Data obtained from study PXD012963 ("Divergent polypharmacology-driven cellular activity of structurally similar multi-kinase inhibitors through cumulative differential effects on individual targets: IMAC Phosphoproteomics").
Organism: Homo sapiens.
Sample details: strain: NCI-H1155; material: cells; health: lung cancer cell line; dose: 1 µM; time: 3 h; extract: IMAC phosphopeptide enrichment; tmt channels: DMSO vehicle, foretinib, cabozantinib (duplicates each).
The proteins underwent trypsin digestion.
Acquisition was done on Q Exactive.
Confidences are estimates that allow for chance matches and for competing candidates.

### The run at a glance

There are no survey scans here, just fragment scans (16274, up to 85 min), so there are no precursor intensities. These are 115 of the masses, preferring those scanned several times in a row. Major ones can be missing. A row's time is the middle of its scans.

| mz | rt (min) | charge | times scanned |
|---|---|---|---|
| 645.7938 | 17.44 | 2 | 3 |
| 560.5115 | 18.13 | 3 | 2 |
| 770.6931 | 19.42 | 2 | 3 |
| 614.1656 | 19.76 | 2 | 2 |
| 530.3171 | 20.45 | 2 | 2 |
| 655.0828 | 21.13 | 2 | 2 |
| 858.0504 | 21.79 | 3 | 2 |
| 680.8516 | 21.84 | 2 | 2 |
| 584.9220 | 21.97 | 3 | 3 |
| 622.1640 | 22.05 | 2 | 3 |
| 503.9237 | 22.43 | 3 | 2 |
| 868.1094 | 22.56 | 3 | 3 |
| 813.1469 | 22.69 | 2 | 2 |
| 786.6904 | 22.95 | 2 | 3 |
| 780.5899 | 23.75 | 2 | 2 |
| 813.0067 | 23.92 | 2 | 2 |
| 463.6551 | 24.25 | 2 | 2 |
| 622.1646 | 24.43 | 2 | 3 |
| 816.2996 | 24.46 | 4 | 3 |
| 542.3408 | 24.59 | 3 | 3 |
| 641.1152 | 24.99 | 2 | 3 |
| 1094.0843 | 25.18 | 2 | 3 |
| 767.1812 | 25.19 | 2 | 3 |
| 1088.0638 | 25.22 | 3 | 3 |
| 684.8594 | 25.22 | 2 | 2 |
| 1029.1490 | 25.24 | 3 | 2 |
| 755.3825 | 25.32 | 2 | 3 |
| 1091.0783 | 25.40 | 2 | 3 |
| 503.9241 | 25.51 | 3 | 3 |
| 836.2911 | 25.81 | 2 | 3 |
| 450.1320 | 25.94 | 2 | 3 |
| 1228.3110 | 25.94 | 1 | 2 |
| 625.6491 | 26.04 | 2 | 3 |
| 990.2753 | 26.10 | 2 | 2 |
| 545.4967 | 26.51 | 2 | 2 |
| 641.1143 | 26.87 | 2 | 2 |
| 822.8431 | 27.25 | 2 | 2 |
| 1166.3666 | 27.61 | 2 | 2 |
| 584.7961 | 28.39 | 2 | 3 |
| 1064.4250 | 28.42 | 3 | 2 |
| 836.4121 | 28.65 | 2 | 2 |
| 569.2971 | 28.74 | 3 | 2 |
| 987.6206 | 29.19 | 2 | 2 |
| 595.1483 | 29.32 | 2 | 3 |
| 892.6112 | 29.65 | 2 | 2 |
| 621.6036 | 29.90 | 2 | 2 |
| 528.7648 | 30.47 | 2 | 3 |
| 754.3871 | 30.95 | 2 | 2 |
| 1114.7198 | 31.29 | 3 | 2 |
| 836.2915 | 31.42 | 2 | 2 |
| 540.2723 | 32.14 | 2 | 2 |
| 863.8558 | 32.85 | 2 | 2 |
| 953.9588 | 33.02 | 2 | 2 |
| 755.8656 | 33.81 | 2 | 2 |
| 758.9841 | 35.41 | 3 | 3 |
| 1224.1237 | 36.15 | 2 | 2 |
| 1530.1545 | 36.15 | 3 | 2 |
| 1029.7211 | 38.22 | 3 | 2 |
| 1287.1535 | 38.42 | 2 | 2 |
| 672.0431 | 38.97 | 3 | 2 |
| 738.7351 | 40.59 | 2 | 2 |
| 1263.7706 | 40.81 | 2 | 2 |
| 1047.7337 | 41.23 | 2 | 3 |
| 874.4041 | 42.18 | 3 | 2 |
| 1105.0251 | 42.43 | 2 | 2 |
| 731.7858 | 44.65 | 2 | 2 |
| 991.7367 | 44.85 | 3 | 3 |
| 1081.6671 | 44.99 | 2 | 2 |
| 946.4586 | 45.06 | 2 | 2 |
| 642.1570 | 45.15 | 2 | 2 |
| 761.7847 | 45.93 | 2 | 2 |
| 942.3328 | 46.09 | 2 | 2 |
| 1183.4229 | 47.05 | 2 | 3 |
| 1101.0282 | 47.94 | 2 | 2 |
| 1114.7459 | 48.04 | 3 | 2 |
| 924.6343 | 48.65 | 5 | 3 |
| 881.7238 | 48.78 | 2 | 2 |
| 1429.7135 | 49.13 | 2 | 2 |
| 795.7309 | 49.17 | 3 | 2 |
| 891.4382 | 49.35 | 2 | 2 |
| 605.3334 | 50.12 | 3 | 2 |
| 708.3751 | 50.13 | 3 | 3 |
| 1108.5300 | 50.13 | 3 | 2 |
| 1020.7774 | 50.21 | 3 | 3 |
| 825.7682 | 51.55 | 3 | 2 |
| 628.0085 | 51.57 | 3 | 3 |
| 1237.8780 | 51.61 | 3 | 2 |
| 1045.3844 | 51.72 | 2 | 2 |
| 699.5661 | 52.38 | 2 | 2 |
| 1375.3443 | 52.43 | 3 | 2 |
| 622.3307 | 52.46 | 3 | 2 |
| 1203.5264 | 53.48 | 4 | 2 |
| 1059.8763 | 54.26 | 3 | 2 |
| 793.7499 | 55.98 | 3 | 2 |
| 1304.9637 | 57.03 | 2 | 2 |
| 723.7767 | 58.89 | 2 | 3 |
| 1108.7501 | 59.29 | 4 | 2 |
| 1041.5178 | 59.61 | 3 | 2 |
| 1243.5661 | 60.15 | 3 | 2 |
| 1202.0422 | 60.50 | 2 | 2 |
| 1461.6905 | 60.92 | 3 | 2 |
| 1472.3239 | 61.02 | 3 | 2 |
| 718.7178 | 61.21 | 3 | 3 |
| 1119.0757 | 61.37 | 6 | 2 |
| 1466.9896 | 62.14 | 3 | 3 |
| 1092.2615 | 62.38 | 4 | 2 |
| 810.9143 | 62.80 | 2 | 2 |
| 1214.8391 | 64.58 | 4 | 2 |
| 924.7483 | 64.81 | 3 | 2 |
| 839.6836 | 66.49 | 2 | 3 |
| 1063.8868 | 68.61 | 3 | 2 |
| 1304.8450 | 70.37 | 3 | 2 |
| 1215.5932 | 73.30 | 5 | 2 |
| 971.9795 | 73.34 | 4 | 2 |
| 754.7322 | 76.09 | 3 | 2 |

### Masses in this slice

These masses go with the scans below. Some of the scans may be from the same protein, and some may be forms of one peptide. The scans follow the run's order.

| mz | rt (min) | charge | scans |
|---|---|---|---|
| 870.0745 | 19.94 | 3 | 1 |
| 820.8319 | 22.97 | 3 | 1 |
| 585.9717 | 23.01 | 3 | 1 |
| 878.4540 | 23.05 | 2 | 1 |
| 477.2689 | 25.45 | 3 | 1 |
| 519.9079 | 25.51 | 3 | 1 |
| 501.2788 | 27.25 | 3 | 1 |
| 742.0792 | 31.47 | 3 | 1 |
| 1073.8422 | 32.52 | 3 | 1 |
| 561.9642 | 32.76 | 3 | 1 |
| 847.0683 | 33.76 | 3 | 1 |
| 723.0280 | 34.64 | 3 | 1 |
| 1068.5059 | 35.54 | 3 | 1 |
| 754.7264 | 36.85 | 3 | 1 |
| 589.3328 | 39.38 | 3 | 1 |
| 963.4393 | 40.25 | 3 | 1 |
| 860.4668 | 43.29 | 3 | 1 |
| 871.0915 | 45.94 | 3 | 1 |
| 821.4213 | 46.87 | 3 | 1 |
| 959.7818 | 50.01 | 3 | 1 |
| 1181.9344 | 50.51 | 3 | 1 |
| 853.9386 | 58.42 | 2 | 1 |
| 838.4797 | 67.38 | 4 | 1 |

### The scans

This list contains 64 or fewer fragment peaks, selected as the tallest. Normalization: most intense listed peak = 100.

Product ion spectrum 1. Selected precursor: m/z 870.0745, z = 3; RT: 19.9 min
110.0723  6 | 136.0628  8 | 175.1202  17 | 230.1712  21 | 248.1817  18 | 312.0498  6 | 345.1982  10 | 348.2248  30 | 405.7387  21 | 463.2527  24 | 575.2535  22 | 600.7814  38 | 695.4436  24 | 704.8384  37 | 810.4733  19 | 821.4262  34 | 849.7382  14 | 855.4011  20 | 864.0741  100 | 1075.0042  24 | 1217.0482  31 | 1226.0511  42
Fragment ions:
- 110.07: imm H
- 175.12: y(1)
- 230.17: intact tag
- 345.20: b(1)
- 348.22: y(3)++
- 405.74: y(4)++
- 463.25: y(5)++
- 575.25: b(3)
- 600.78: y(7)++
- 695.44: y(3)
- 704.84: b(11)++
- 810.47: y(4)
- 864.07: parent-H2O+++
- 1075.00: y(16)++
Peptide: [TMT6plex]-DDDRTPGLHGDC[Carbamidomethyl]DDDK[TMT6plex]YR
Certainty: 90%
Source protein: Zinc finger protein-like 1 (ZFPL1, O95159)

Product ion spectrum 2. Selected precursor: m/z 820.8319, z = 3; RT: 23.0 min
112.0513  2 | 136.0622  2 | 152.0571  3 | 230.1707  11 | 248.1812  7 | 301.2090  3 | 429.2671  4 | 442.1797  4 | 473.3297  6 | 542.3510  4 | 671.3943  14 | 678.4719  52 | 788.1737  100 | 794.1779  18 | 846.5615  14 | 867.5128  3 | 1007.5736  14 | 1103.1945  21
Fragment ions:
- 230.17: intact tag
- 301.21: b(1)
- 429.27: b(2)
- 473.33: y(2)
- 542.35: b(3)
- 671.39: b(4)
- 678.47: y(6)++
- 788.17: parent-H3PO4+++
- 846.56: y(10)-H3PO4++
- 867.51: b(6)
- 1007.57: b(8)-H3PO4
Peptide: [TMT6plex]-AQLEPVAS[Phospho]PAK[TMT6plex]K[TMT6plex]PK[TMT6plex]
Certainty: 99%
Source protein: Plectin (PLEC, Q15149)

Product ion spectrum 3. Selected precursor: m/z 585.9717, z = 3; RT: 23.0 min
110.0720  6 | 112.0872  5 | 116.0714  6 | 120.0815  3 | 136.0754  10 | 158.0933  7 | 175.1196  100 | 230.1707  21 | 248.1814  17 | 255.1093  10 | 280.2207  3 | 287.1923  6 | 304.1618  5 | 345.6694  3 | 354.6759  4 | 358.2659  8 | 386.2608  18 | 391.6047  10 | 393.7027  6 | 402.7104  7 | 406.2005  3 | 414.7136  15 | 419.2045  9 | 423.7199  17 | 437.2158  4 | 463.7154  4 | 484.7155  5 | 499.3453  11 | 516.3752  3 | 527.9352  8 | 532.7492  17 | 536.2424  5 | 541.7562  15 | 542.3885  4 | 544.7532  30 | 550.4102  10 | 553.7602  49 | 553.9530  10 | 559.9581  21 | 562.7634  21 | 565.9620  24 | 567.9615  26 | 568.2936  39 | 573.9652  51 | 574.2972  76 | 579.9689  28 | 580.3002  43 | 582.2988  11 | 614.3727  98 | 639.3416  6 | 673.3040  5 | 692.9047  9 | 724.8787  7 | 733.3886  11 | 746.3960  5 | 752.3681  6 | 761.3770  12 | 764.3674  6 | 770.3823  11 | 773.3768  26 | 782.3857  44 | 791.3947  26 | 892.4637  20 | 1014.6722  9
Fragment ions:
- 112.09: imm R-NH3
- 120.08: imm F
- 136.08: imm Y
- 158.09: y(1)-NH3
- 175.12: y(1)
- 230.17: intact tag
- 287.19: b(1)
- 345.67: y(5)-H2O++
- 354.68: y(5)++
- 358.27: a(2)
- 386.26: b(2)
- 419.20: y(3)-H2O
- 423.72: y(6)-H2O++
- 437.22: y(3)
- 499.35: b(3)
- 562.76: y(8)-H2O++
- 579.97: parent-H2O+++
- 580.30: parent-NH3+++
- 582.30: b(8)++
- 614.37: b(4)
- 724.88: b(10)-H2O++
- 782.39: b(11)-H2O++
- 791.39: b(11)++
- 892.46: b(6)
Peptide: [TMT6plex]-GVIDYDRDRFDR
Certainty: 99%
Source protein: YLP motif-containing protein 1 (YLPM1, P49750)

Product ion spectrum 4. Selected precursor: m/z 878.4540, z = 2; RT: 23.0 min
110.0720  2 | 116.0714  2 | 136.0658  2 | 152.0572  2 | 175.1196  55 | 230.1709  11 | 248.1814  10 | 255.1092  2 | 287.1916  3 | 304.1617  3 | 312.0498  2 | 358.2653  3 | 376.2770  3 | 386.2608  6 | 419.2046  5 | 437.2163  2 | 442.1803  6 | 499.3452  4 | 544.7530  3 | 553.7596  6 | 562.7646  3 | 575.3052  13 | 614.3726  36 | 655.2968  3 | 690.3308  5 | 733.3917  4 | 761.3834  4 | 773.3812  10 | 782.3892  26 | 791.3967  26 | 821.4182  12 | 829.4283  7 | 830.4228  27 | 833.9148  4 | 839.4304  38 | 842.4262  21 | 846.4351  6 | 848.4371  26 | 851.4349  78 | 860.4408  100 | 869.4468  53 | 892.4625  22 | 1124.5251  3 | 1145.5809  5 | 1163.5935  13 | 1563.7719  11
Same neutral mass as scan 3, at another charge and at about the same time. Shared peaks include that scan's b(1), b(2), b(3), b(4), b(6), b(11)++, y(1) and y(3).
Fragment ions:
- 175.12: y(1)
- 230.17: intact tag
- 287.19: b(1)
- 358.27: a(2)
- 386.26: b(2)
- 419.20: y(3)-H2O
- 437.22: y(3)
- 499.35: b(3)
- 562.76: y(8)-H2O++
- 575.31: y(4)-H2O
- 614.37: b(4)
- 690.33: y(5)-H2O
- 782.39: b(11)-H2O++
- 791.40: b(11)++
- 846.44: y(6)-H2O
- 869.45: parent-H2O++
- 892.46: b(6)
- 1124.53: y(8)-H2O
- 1145.58: b(8)-H2O
- 1163.59: b(8)
- 1563.77: b(11)-H2O
Peptide: [TMT6plex]-GVIDYDRDRFDR
Certainty: 99%
Source protein: YLP motif-containing protein 1 (YLPM1, P49750)

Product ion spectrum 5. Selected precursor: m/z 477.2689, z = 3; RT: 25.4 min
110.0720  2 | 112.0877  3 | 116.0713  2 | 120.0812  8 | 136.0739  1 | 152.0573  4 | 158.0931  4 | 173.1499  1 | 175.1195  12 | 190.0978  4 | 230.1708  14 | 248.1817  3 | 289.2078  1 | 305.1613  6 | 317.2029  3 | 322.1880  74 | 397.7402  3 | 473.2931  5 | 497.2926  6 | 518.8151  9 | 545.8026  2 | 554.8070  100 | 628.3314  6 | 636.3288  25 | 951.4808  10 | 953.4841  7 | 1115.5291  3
Fragment ions:
- 112.09: imm R-NH3
- 120.08: imm F
- 158.09: y(1)-NH3
- 175.12: y(1)
- 230.17: intact tag
- 289.21: a(1)
- 305.16: y(2)-NH3
- 317.20: b(1)
- 322.19: y(2)
- 397.74: y(4)++
- 473.29: int DK[TMT6plex]
- 497.29: b(5)++
- 545.80: b(6)-H2O++
- 554.81: b(6)++
Peptide: [TMT6plex]-SFGDK[TMT6plex]DFR
Certainty: 99%
Source protein: LIM and calponin homology domains-containing protein 1 (LIMCH1, Q9UPQ0)

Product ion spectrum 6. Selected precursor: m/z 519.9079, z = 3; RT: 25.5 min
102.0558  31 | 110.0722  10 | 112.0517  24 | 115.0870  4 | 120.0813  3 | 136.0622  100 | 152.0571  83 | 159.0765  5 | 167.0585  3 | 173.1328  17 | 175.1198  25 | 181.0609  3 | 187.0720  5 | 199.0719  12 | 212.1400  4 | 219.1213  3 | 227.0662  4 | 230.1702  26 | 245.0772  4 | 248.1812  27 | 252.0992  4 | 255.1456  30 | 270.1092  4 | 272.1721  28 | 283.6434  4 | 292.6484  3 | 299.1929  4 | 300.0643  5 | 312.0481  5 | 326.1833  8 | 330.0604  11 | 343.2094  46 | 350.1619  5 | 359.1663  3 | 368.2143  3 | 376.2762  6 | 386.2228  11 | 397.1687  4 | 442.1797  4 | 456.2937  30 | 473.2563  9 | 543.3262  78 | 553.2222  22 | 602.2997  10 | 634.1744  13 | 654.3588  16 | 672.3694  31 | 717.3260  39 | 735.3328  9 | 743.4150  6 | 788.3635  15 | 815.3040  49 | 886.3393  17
Fragment ions:
- 102.06: imm E
- 159.08: int DA-CO
- 175.12: y(1)
- 187.07: int DA
- 227.07: int ED-H2O
- 230.17: intact tag
- 245.08: int ED
- 255.15: y(2)-NH3
- 272.17: y(2)
- 326.18: y(3)-NH3
- 343.21: y(3)
- 386.22: b(2)-H3PO4
- 397.17: b(1)
- 456.29: y(4)
- 473.26: b(3)-H3PO4
- 543.33: y(5)
- 553.22: b(3)-H2O
- 602.30: b(4)-H3PO4
- 654.36: y(6)-H2O
- 672.37: y(6)
- 717.33: b(5)-H3PO4
- 788.36: b(6)-H3PO4
- 815.30: b(5)
- 886.34: b(6)
Peptide: [TMT6plex]-S[Phospho]SSEDAESLAPR
Certainty: 90%
Source protein: La-related protein 7 (LARP7, Q4G0J3)

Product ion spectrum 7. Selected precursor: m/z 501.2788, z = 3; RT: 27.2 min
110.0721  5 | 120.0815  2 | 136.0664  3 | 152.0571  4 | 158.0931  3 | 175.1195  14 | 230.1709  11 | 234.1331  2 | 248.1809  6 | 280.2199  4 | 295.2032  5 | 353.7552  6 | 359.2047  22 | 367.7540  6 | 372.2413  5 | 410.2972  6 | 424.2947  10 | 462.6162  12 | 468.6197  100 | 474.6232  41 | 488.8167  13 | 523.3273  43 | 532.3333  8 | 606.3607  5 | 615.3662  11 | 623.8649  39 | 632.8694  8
Fragment ions:
- 120.08: imm F
- 158.09: y(1)-NH3
- 175.12: y(1)
- 230.17: intact tag
- 359.20: y(3)
- 367.75: b(2)++
- 424.29: b(3)++
- 468.62: parent-H3PO4+++
- 488.82: b(4)++
- 523.33: b(5)-H3PO4++
- 615.37: b(7)-H3PO4++
Peptide: [TMT6plex]-K[TMT6plex]FLES[Phospho]PSR
Certainty: 98%
Source protein: YEATS domain-containing protein 2 (YEATS2, Q9ULM3)

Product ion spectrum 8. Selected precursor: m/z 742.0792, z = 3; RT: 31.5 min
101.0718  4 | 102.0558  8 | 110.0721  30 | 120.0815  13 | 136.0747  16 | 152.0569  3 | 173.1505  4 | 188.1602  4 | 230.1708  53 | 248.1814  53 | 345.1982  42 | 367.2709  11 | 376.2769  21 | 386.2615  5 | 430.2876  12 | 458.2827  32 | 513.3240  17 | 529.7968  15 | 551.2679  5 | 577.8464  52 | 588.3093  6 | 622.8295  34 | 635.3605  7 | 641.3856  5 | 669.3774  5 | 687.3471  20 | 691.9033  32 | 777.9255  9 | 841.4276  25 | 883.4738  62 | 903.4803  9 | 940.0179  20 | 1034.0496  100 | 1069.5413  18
Fragment ions:
- 102.06: imm E
- 136.07: imm Y
- 230.17: intact tag
- 345.20: b(1)
- 367.27: y(2)++
- 376.28: y(1)
- 430.29: a(2)
- 458.28: b(2)
- 513.32: y(4)++
- 577.85: y(5)++
- 635.36: y(6)++
- 641.39: a(4)
- 669.38: b(4)
- 691.90: y(7)++
- 777.93: y(9)++
- 841.43: b(6)
- 883.47: y(11)++
- 940.02: y(12)++
- 1069.54: b(8)
Peptide: [TMT6plex]-DLPNGDIDEYEK[TMT6plex]K[TMT6plex] picked at isotope +1
Certainty: 99%
Source protein: ATP-dependent RNA helicase DDX50 (DDX50, Q9BQ39)

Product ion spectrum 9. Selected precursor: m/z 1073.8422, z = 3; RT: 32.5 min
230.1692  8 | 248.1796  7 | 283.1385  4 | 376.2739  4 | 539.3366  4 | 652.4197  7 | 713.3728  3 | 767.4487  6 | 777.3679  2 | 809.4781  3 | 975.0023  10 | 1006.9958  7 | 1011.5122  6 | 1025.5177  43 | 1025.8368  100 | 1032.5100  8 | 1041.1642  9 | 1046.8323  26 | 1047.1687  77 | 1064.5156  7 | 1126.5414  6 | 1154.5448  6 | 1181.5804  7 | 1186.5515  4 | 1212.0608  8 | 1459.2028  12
Fragment ions:
- 230.17: intact tag
- 376.27: y(1)
- 539.34: y(2)
- 652.42: y(3)
- 713.37: b(4)-CH4SO
- 767.45: y(4)
- 777.37: b(4)
- 1011.51: y(6)
- 1126.54: y(7)
Peptide: [TMT6plex]-ERM[Oxidation]DEEQK[TMT6plex]LY[Phospho]TDDEDDIYK[TMT6plex] picked at isotope +1
Certainty: 45%
Could also be: [TMT6plex]-ERM[Oxidation]DEEQK[TMT6plex]LYT[Phospho]DDEDDIYK[TMT6plex] picked at isotope +1 (45%)
The doubt is over which residue is modified.
Source protein: Secretogranin-2 (SCG2, P13521)

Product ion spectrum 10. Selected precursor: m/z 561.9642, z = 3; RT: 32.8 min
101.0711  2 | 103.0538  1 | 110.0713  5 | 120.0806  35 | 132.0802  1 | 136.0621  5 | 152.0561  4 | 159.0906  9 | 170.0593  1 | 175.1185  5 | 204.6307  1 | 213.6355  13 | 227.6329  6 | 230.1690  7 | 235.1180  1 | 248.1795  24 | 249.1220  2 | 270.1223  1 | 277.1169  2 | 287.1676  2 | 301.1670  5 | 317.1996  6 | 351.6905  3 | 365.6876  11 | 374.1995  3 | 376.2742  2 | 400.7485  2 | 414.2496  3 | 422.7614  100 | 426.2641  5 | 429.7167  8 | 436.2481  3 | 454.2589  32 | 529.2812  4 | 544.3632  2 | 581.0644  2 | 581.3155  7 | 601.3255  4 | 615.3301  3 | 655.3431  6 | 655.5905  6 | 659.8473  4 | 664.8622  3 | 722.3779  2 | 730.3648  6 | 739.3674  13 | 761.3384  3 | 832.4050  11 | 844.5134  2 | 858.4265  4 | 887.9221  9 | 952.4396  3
Fragment ions: nothing assigned
Peptide: unknown

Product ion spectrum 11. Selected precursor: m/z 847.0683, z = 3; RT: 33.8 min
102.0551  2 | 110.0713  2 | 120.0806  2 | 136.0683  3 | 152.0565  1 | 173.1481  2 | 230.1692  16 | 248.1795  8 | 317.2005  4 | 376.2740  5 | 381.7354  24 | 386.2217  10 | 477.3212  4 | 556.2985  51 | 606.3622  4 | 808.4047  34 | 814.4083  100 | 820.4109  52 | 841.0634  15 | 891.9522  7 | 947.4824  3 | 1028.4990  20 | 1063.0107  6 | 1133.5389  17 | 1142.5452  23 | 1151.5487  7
Fragment ions:
- 102.06: imm E
- 120.08: imm F
- 230.17: intact tag
- 317.20: b(1)
- 376.27: y(1)
- 381.74: y(4)++
- 386.22: b(2)-H3PO4
- 477.32: y(2)
- 556.30: y(7)++
- 606.36: y(3)
- 814.41: parent-H3PO4+++
- 841.06: parent-H2O+++
- 891.95: y(13)++
- 1028.50: y(16)++
- 1063.01: y(17)-H3PO4++
Peptide: [TMT6plex]-SS[Phospho]GSETEQVVDFSDRETK[TMT6plex]
Certainty: 75%
Could also be: [TMT6plex]-SSGS[Phospho]ETEQVVDFSDRETK[TMT6plex] (10%)
The doubt is over which residue is modified.
Source protein: Histone acetyltransferase KAT7 (KAT7, O95251)

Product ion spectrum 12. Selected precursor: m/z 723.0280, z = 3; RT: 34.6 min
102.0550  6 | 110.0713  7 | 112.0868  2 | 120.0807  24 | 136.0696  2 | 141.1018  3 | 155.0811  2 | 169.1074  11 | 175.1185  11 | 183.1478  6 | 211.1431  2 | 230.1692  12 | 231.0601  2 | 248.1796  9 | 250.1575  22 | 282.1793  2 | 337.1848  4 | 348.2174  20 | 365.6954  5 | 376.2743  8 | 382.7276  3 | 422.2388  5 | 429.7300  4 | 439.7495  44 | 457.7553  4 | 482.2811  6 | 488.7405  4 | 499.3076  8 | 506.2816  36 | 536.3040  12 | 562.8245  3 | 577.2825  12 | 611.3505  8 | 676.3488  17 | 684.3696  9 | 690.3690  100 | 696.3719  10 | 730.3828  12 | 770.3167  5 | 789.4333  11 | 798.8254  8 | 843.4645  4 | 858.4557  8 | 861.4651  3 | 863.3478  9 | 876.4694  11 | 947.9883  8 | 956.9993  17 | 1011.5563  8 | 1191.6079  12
Fragment ions:
- 102.06: imm E
- 112.09: imm R-NH3
- 175.12: y(1)
- 230.17: intact tag
- 250.16: y(4)++
- 348.22: y(6)++
- 382.73: y(7)-H3PO4++
- 439.75: y(9)-H3PO4++
- 482.28: y(4)-NH3
- 488.74: y(9)++
- 499.31: y(4)
- 577.28: b(3)
- 676.35: b(4)
- 690.37: parent-H3PO4+++
- 789.43: b(5)
- 858.46: b(6)-H2O
- 876.47: b(6)
- 947.99: b(17)-H3PO4++
- 1191.61: b(9)
Peptide: [TMT6plex]-SMEVLSVTDGGS[Phospho]PVPARR
Certainty: 99%
Source protein: Serine/threonine-protein kinase BRSK2 (BRSK2, Q8IWQ3)

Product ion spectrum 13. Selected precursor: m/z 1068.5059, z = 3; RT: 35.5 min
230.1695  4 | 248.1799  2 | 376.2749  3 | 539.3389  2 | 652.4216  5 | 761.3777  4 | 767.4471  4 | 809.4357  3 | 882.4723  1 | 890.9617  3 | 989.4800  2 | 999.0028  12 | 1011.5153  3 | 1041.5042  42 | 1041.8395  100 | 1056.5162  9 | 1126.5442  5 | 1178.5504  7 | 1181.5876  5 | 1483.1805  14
Fragment ions:
- 230.17: intact tag
- 376.27: y(1)
- 539.34: y(2)
- 652.42: y(3)
- 761.38: b(4)
- 767.45: y(4)
- 809.44: b(9)++
- 882.47: y(5)
- 890.96: b(10)++
- 1011.52: y(6)
- 1126.54: y(7)
Peptide: [TMT6plex]-ERMDEEQK[TMT6plex]LYT[Phospho]DDEDDIYK[TMT6plex] picked at isotope +1
Certainty: 70%
Could also be: [TMT6plex]-ERMDEEQK[TMT6plex]LY[Phospho]TDDEDDIYK[TMT6plex] picked at isotope +1 (20%)
The doubt is over which residue is modified.
Source protein: Secretogranin-2 (SCG2, P13521)

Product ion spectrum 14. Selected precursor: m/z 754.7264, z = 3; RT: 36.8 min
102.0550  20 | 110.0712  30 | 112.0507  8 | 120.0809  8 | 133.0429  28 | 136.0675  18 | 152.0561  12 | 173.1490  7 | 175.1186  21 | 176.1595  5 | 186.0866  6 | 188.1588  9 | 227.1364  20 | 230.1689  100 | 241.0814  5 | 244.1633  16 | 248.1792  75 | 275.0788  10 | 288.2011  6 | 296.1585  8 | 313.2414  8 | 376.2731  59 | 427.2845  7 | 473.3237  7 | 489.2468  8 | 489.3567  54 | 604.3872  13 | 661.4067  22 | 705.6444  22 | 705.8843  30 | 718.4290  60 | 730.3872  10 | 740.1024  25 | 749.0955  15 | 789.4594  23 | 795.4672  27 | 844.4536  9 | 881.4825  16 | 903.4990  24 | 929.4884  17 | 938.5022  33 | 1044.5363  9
Fragment ions:
- 102.06: imm E
- 133.04: imm C(cam)
- 186.09: int AGG
- 227.14: b(2)
- 230.17: intact tag
- 376.27: y(1)
- 489.36: y(2)
- 604.39: y(3)
- 661.41: y(4)
- 718.43: y(5)
- 789.46: y(6)
- 795.47: y(11)++
- 844.45: y(12)-NH3++
- 881.48: y(13)++
- 903.50: y(7)
- 929.49: y(14)-H2O++
- 938.50: y(14)++
Peptide: [Acetyl]-ALC[Carbamidomethyl]NGDSK[TMT6plex]LENAGGDLK[TMT6plex]
Certainty: 99%
Source protein: GMP synthase [glutamine-hydrolyzing] (GMPS, P49915)

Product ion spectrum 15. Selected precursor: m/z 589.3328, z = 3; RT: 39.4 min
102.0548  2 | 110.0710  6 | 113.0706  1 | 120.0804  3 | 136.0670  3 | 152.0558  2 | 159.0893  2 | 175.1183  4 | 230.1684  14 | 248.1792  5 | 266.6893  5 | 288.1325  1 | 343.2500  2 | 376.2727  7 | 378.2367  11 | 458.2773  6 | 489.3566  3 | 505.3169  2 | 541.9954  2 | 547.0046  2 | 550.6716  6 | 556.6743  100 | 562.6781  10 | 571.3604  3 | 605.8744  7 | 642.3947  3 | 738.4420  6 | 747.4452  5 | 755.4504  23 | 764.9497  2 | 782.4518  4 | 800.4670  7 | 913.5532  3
Fragment ions:
- 175.12: y(1)
- 230.17: intact tag
- 266.69: y(2)++
- 343.25: b(1)
- 378.24: y(5)-H3PO4++
- 458.28: b(2)
- 556.67: parent-H3PO4+++
- 571.36: b(3)
- 605.87: y(10)-H3PO4++
- 642.39: b(4)
- 747.45: b(11)-H3PO4++
- 782.45: b(6)-H2O
- 800.47: b(6)
- 913.55: b(7)
Peptide: [TMT6plex]-LDLAGTLPGS[Phospho]K[TMT6plex]R
Certainty: 99%
Source protein: Proliferation marker protein Ki-67 (MKI67, P46013)

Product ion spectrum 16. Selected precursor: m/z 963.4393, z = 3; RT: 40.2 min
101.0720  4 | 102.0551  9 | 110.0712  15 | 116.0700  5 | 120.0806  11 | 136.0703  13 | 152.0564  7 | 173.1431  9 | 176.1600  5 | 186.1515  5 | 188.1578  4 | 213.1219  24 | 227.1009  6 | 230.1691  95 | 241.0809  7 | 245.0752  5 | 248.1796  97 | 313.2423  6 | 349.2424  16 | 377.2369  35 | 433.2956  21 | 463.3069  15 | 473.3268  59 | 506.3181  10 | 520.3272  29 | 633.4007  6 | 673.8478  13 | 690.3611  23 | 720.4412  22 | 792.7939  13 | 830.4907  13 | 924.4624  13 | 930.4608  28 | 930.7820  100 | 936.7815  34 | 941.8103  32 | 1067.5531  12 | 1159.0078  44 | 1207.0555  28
Fragment ions:
- 102.06: imm E
- 120.08: imm F
- 230.17: intact tag
- 349.24: a(1)
- 377.24: b(1)
- 473.33: y(2)
- 673.85: y(10)-H3PO4++
- 690.36: b(4)
- 924.46: b(6)
- 930.46: parent-H3PO4+++
- 1159.01: b(19)-H3PO4++
- 1207.06: y(20)-H3PO4++
Peptide: [TMT6plex]-FPTDYASTSEDEFGSNRNS[Phospho]PK[TMT6plex] picked at isotope +1
Certainty: 80%
Could also be: [TMT6plex]-FPTDYASTSEDEFGS[Phospho]NRNSPK[TMT6plex] picked at isotope +1 (5%); none of these (15%)
The doubt is over which residue is modified.
Source protein: Centrosomal protein of 170 kDa (CEP170, Q5SW79)

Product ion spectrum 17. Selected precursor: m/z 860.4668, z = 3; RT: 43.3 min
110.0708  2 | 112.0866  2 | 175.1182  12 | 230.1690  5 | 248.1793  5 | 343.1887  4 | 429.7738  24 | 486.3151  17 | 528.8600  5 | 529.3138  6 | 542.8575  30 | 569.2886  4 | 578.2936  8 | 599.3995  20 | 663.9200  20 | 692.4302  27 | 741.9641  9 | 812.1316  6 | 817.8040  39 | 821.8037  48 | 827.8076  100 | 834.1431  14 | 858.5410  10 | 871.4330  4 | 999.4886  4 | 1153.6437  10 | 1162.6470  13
Fragment ions:
- 112.09: imm R-NH3
- 175.12: y(1)
- 230.17: intact tag
- 343.19: y(6)-H3PO4++
- 429.77: b(4)++
- 486.32: b(5)++
- 529.31: y(4)
- 542.86: b(6)++
- 578.29: y(11)-H3PO4++
- 599.40: b(7)++
- 663.92: b(8)++
- 692.43: b(9)++
- 741.96: b(10)++
- 827.81: parent-H3PO4+++
- 858.54: b(4)
- 871.43: y(8)-H3PO4
- 999.49: y(9)-H3PO4
Peptide: [TMT6plex]-K[TMT6plex]GVDLLLEGVQGESS[Phospho]PTRR
Certainty: 80%
Could also be: [TMT6plex]-K[TMT6plex]GVDLLLEGVQGES[Phospho]SPTRR (15%)
The doubt is over which residue is modified.
Source protein: Ribosomal protein S6 kinase delta-1 (RPS6KC1, Q96S38)

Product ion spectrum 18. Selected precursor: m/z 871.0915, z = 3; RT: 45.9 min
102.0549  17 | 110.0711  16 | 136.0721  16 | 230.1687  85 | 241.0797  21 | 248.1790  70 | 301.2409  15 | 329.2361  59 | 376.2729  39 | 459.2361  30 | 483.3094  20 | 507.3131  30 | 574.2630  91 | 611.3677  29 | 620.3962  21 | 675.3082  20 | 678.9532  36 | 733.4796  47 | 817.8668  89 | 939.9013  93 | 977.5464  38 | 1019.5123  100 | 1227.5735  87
Fragment ions:
- 102.05: imm E
- 136.07: imm Y
- 230.17: intact tag
- 376.27: y(1)
- 459.24: b(2)
- 507.31: y(2)
- 574.26: b(3)
- 620.40: y(3)
- 675.31: b(4)
- 733.48: y(4)
- 817.87: b(11)++
- 939.90: b(13)++
- 977.55: y(6)
- 1019.51: y(14)++
Peptide: [TMT6plex]-NDDTPNRQYWDEDLLMK[TMT6plex]
Certainty: 99%
Source protein: Secretogranin-2 (SCG2, P13521)

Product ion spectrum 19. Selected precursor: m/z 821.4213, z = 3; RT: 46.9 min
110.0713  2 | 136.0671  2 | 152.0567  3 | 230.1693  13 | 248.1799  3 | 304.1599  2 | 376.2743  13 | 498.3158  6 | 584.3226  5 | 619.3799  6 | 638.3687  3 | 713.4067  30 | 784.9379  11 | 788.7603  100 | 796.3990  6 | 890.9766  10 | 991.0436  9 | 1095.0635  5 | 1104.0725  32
Fragment ions:
- 230.17: intact tag
- 376.27: y(1)
- 498.32: y(4)++
- 584.32: b(3)-H3PO4
- 619.38: y(6)++
- 638.37: y(3)
- 713.41: y(12)+++
- 784.94: y(9)++
- 788.76: parent-H3PO4+++
- 796.40: b(5)-H3PO4
- 890.98: y(11)++
Peptide: [Acetyl]-S[Phospho]DK[TMT6plex]PDMAEIEK[TMT6plex]FDK[TMT6plex]
Certainty: 90%
Source protein: Thymosin beta-4 (TMSB4X, P62328)

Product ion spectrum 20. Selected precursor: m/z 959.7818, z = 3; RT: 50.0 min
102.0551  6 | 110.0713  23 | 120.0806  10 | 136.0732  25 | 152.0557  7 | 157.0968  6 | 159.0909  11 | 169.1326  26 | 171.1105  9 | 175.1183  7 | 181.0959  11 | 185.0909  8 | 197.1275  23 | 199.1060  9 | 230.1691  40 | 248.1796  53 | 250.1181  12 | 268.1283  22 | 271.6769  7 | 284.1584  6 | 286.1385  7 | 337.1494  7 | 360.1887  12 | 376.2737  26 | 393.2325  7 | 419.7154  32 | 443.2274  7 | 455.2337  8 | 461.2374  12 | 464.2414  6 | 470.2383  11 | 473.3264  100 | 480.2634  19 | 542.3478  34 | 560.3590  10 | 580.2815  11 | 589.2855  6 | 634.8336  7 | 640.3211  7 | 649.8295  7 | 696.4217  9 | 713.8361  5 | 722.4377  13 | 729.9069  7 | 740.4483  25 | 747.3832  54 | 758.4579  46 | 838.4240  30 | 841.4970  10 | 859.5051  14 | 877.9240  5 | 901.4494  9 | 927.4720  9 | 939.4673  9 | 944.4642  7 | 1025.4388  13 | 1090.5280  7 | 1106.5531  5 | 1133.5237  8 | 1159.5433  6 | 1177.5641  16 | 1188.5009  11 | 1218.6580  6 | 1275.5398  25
Fragment ions:
- 136.07: imm Y
- 157.10: int SP-CO
- 169.13: int PV-CO
- 171.11: int PT-CO
- 181.10: int PT-H2O
- 185.09: int SP
- 197.13: int PV
- 199.11: int PT
- 230.17: intact tag
- 268.13: int SPT-H2O
- 271.68: y(3)-H3PO4++
- 284.16: int SPV
- 286.14: int SPT
- 360.19: int PVY
- 376.27: y(1)
- 393.23: b(1)
- 419.72: y(5)++
- 461.24: y(6)-H2O++
- 470.24: y(6)++
- 473.33: y(2)
- 480.26: b(2)
- 542.35: y(3)-H3PO4
- 640.32: y(3)
- 649.83: y(9)++
- 740.45: y(5)-H3PO4
- 747.38: b(5)-H3PO4
- 838.42: y(5)
- 841.50: y(6)-H3PO4
- 939.47: y(6)
- 1188.50: b(8)-H2O
- 1275.54: b(9)-H2O
Peptide: [TMT6plex]-YSPTS[Phospho]PTYSPTSPVYTPTS[Phospho]PK[TMT6plex] picked at isotope +1
Certainty: 70%
Could also be: [TMT6plex]-YSPT[Phospho]SPTYSPTSPVYTPTS[Phospho]PK[TMT6plex] picked at isotope +1 (10%); none of these (20%)
The doubt is over which residue is modified.
Source protein: DNA-directed RNA polymerase II subunit RPB1 (POLR2A, P24928), if the peptide is right

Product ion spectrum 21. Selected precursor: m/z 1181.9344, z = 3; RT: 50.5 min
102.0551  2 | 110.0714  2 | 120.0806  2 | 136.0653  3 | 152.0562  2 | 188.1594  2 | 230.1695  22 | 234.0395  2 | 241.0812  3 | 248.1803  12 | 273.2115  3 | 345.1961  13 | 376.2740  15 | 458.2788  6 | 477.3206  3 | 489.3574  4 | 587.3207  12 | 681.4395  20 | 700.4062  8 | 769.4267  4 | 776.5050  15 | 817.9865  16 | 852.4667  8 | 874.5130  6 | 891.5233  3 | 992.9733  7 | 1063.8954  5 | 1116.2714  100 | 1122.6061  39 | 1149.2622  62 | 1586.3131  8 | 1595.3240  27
Fragment ions:
- 102.06: imm E
- 230.17: intact tag
- 345.20: b(1)
- 376.27: y(1)
- 458.28: b(2)
- 489.36: y(2)
- 587.32: b(3)
- 681.44: y(8)++
- 700.41: b(4)
- 769.43: b(5)-H3PO4
- 776.51: y(5)
- 817.99: y(11)++
- 891.52: y(6)
Peptide: [TMT6plex]-DIEIS[Phospho]T[Phospho]EEEK[TMT6plex]DTGDLK[TMT6plex]DSSLLK[TMT6plex] picked at isotope +2
Certainty: 80%
Could also be: [TMT6plex]-DIEIS[Phospho]TEEEK[TMT6plex]DT[Phospho]GDLK[TMT6plex]DSSLLK[TMT6plex] picked at isotope +2 (10%)
The doubt is over which residue is modified.
Source protein: La-related protein 7 (LARP7, Q4G0J3)

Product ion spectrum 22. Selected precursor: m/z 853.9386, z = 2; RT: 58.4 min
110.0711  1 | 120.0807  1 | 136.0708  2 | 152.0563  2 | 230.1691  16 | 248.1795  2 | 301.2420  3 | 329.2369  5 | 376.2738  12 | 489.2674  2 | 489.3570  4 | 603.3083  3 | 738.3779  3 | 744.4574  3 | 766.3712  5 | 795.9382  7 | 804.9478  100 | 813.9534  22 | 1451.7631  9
Fragment ions:
- 230.17: intact tag
- 301.24: a(1)
- 329.24: b(1)
- 376.27: y(1)
- 489.27: b(2)
- 489.36: y(2)
- 603.31: b(3)
- 738.38: a(4)
- 744.46: y(4)-H3PO4
- 766.37: b(4)
- 804.95: parent-H3PO4++
Peptide: [TMT6plex]-VC[Carbamidomethyl]NYVS[Phospho]WIK[TMT6plex]
Certainty: 99%
Source protein: Serine protease 1 (PRSS1, P00760, Bos taurus), a common contaminant

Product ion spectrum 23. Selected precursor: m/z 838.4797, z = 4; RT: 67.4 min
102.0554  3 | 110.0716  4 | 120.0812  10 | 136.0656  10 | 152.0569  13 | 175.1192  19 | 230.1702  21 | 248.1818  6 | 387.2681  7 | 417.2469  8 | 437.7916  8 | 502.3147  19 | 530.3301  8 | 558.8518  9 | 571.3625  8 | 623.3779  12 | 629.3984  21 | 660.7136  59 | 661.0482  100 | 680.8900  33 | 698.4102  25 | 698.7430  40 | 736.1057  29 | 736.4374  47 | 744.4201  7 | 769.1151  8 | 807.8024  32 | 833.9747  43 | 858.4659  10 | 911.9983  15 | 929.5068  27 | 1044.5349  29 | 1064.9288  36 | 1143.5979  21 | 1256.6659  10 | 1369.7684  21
Fragment ions:
- 102.06: imm E
- 120.08: imm F
- 175.12: y(1)
- 230.17: intact tag
- 387.27: b(3)++
- 417.25: y(3)
- 437.79: b(4)++
- 502.31: b(5)++
- 530.33: y(4)
- 558.85: b(6)++
- 623.38: b(7)++
- 629.40: y(5)
- 660.71: b(11)+++
- 661.05: b(11)+++ M+1
- 680.89: b(8)++
- 698.41: b(12)+++
- 698.74: b(12)+++ M+1
- 736.11: b(13)+++
- 736.44: b(13)+++ M+1
- 744.42: y(6)
- 769.12: b(14)+++
- 858.47: y(7)
- 929.51: y(8)
- 1044.53: y(9)
- 1143.60: y(10)
- 1369.77: y(12)
Peptide: [TMT6plex]-SK[TMT6plex]VTELEDK[TMT6plex]FDLLVDANDVILER picked at isotope +2
Certainty: 99%
Source protein: Exosome complex component 10 (EXOSC10, Q01780)

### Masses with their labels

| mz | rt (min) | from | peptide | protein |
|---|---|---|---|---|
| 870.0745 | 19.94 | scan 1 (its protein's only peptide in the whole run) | [TMT6plex]-DDDRTPGLHGDC[Carbamidomethyl]DDDK[TMT6plex]YR | ZFPL1 (rests on one peptide) |
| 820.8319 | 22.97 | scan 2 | [TMT6plex]-AQLEPVAS[Phospho]PAK[TMT6plex]K[TMT6plex]PK[TMT6plex] | PLEC |
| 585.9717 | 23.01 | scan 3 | [TMT6plex]-GVIDYDRDRFDR | YLPM1 |
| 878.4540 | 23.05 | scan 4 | [TMT6plex]-GVIDYDRDRFDR | YLPM1 |
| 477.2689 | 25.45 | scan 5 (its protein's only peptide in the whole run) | [TMT6plex]-SFGDK[TMT6plex]DFR | LIMCH1 (rests on one peptide) |
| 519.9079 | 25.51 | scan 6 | [TMT6plex]-S[Phospho]SSEDAESLAPR | LARP7 |
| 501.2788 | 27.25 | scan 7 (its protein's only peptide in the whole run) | [TMT6plex]-K[TMT6plex]FLES[Phospho]PSR | YEATS2 (rests on one peptide) |
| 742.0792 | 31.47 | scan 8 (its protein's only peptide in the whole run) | [TMT6plex]-DLPNGDIDEYEK[TMT6plex]K[TMT6plex] picked at isotope +1 | DDX50 (rests on one peptide) |
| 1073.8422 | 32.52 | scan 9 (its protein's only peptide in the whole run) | [TMT6plex]-ERM[Oxidation]DEEQK[TMT6plex]LY[Phospho]TDDEDDIYK[TMT6plex] picked at isotope +1 (site uncertain) | SCG2 (rests on one peptide) |
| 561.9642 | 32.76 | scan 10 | unlabelled | - |
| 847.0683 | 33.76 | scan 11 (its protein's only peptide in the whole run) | [TMT6plex]-SS[Phospho]GSETEQVVDFSDRETK[TMT6plex] (site uncertain) | KAT7 (rests on one peptide) |
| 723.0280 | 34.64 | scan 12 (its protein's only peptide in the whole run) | [TMT6plex]-SMEVLSVTDGGS[Phospho]PVPARR | BRSK2 (rests on one peptide) |
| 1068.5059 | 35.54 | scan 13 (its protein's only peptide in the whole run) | [TMT6plex]-ERMDEEQK[TMT6plex]LYT[Phospho]DDEDDIYK[TMT6plex] picked at isotope +1 (site uncertain) | SCG2 (rests on one peptide) |
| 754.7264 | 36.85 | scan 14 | [Acetyl]-ALC[Carbamidomethyl]NGDSK[TMT6plex]LENAGGDLK[TMT6plex] | GMPS |
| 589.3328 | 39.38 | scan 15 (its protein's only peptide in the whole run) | [TMT6plex]-LDLAGTLPGS[Phospho]K[TMT6plex]R | MKI67 (rests on one peptide) |
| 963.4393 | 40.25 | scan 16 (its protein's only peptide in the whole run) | [TMT6plex]-FPTDYASTSEDEFGSNRNS[Phospho]PK[TMT6plex] picked at isotope +1 (site uncertain) | CEP170 (rests on one peptide) |
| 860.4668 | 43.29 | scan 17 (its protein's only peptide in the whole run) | [TMT6plex]-K[TMT6plex]GVDLLLEGVQGESS[Phospho]PTRR (site uncertain) | RPS6KC1 (rests on one peptide) |
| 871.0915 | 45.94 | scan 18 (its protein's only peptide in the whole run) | [TMT6plex]-NDDTPNRQYWDEDLLMK[TMT6plex] | SCG2 (rests on one peptide) |
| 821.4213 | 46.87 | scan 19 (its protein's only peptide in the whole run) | [Acetyl]-S[Phospho]DK[TMT6plex]PDMAEIEK[TMT6plex]FDK[TMT6plex] | TMSB4X (rests on one peptide) |
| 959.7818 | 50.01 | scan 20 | [TMT6plex]-YSPTS[Phospho]PTYSPTSPVYTPTS[Phospho]PK[TMT6plex] picked at isotope +1 (uncertain) | POLR2A, if the peptide is right |
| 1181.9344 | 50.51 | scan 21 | [TMT6plex]-DIEIS[Phospho]T[Phospho]EEEK[TMT6plex]DTGDLK[TMT6plex]DSSLLK[TMT6plex] picked at isotope +2 (site uncertain) | LARP7 |
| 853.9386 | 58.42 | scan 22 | [TMT6plex]-VC[Carbamidomethyl]NYVS[Phospho]WIK[TMT6plex] | PRSS1 of Bos taurus, a contaminant |
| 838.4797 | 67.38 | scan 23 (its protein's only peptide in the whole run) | [TMT6plex]-SK[TMT6plex]VTELEDK[TMT6plex]FDLLVDANDVILER picked at isotope +2 | EXOSC10 (rests on one peptide) |

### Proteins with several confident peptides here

- Scans 6 and 21: 2 peptides of La-related protein 7 (LARP7, Q4G0J3). These scans cover residues 298-309 and 333-354 of its 582 residues.
- Scans 9, 13 and 18: 2 peptides of Secretogranin-2 (SCG2, P13521). These scans cover residues 217-235 and 576-592 of its 617 residues.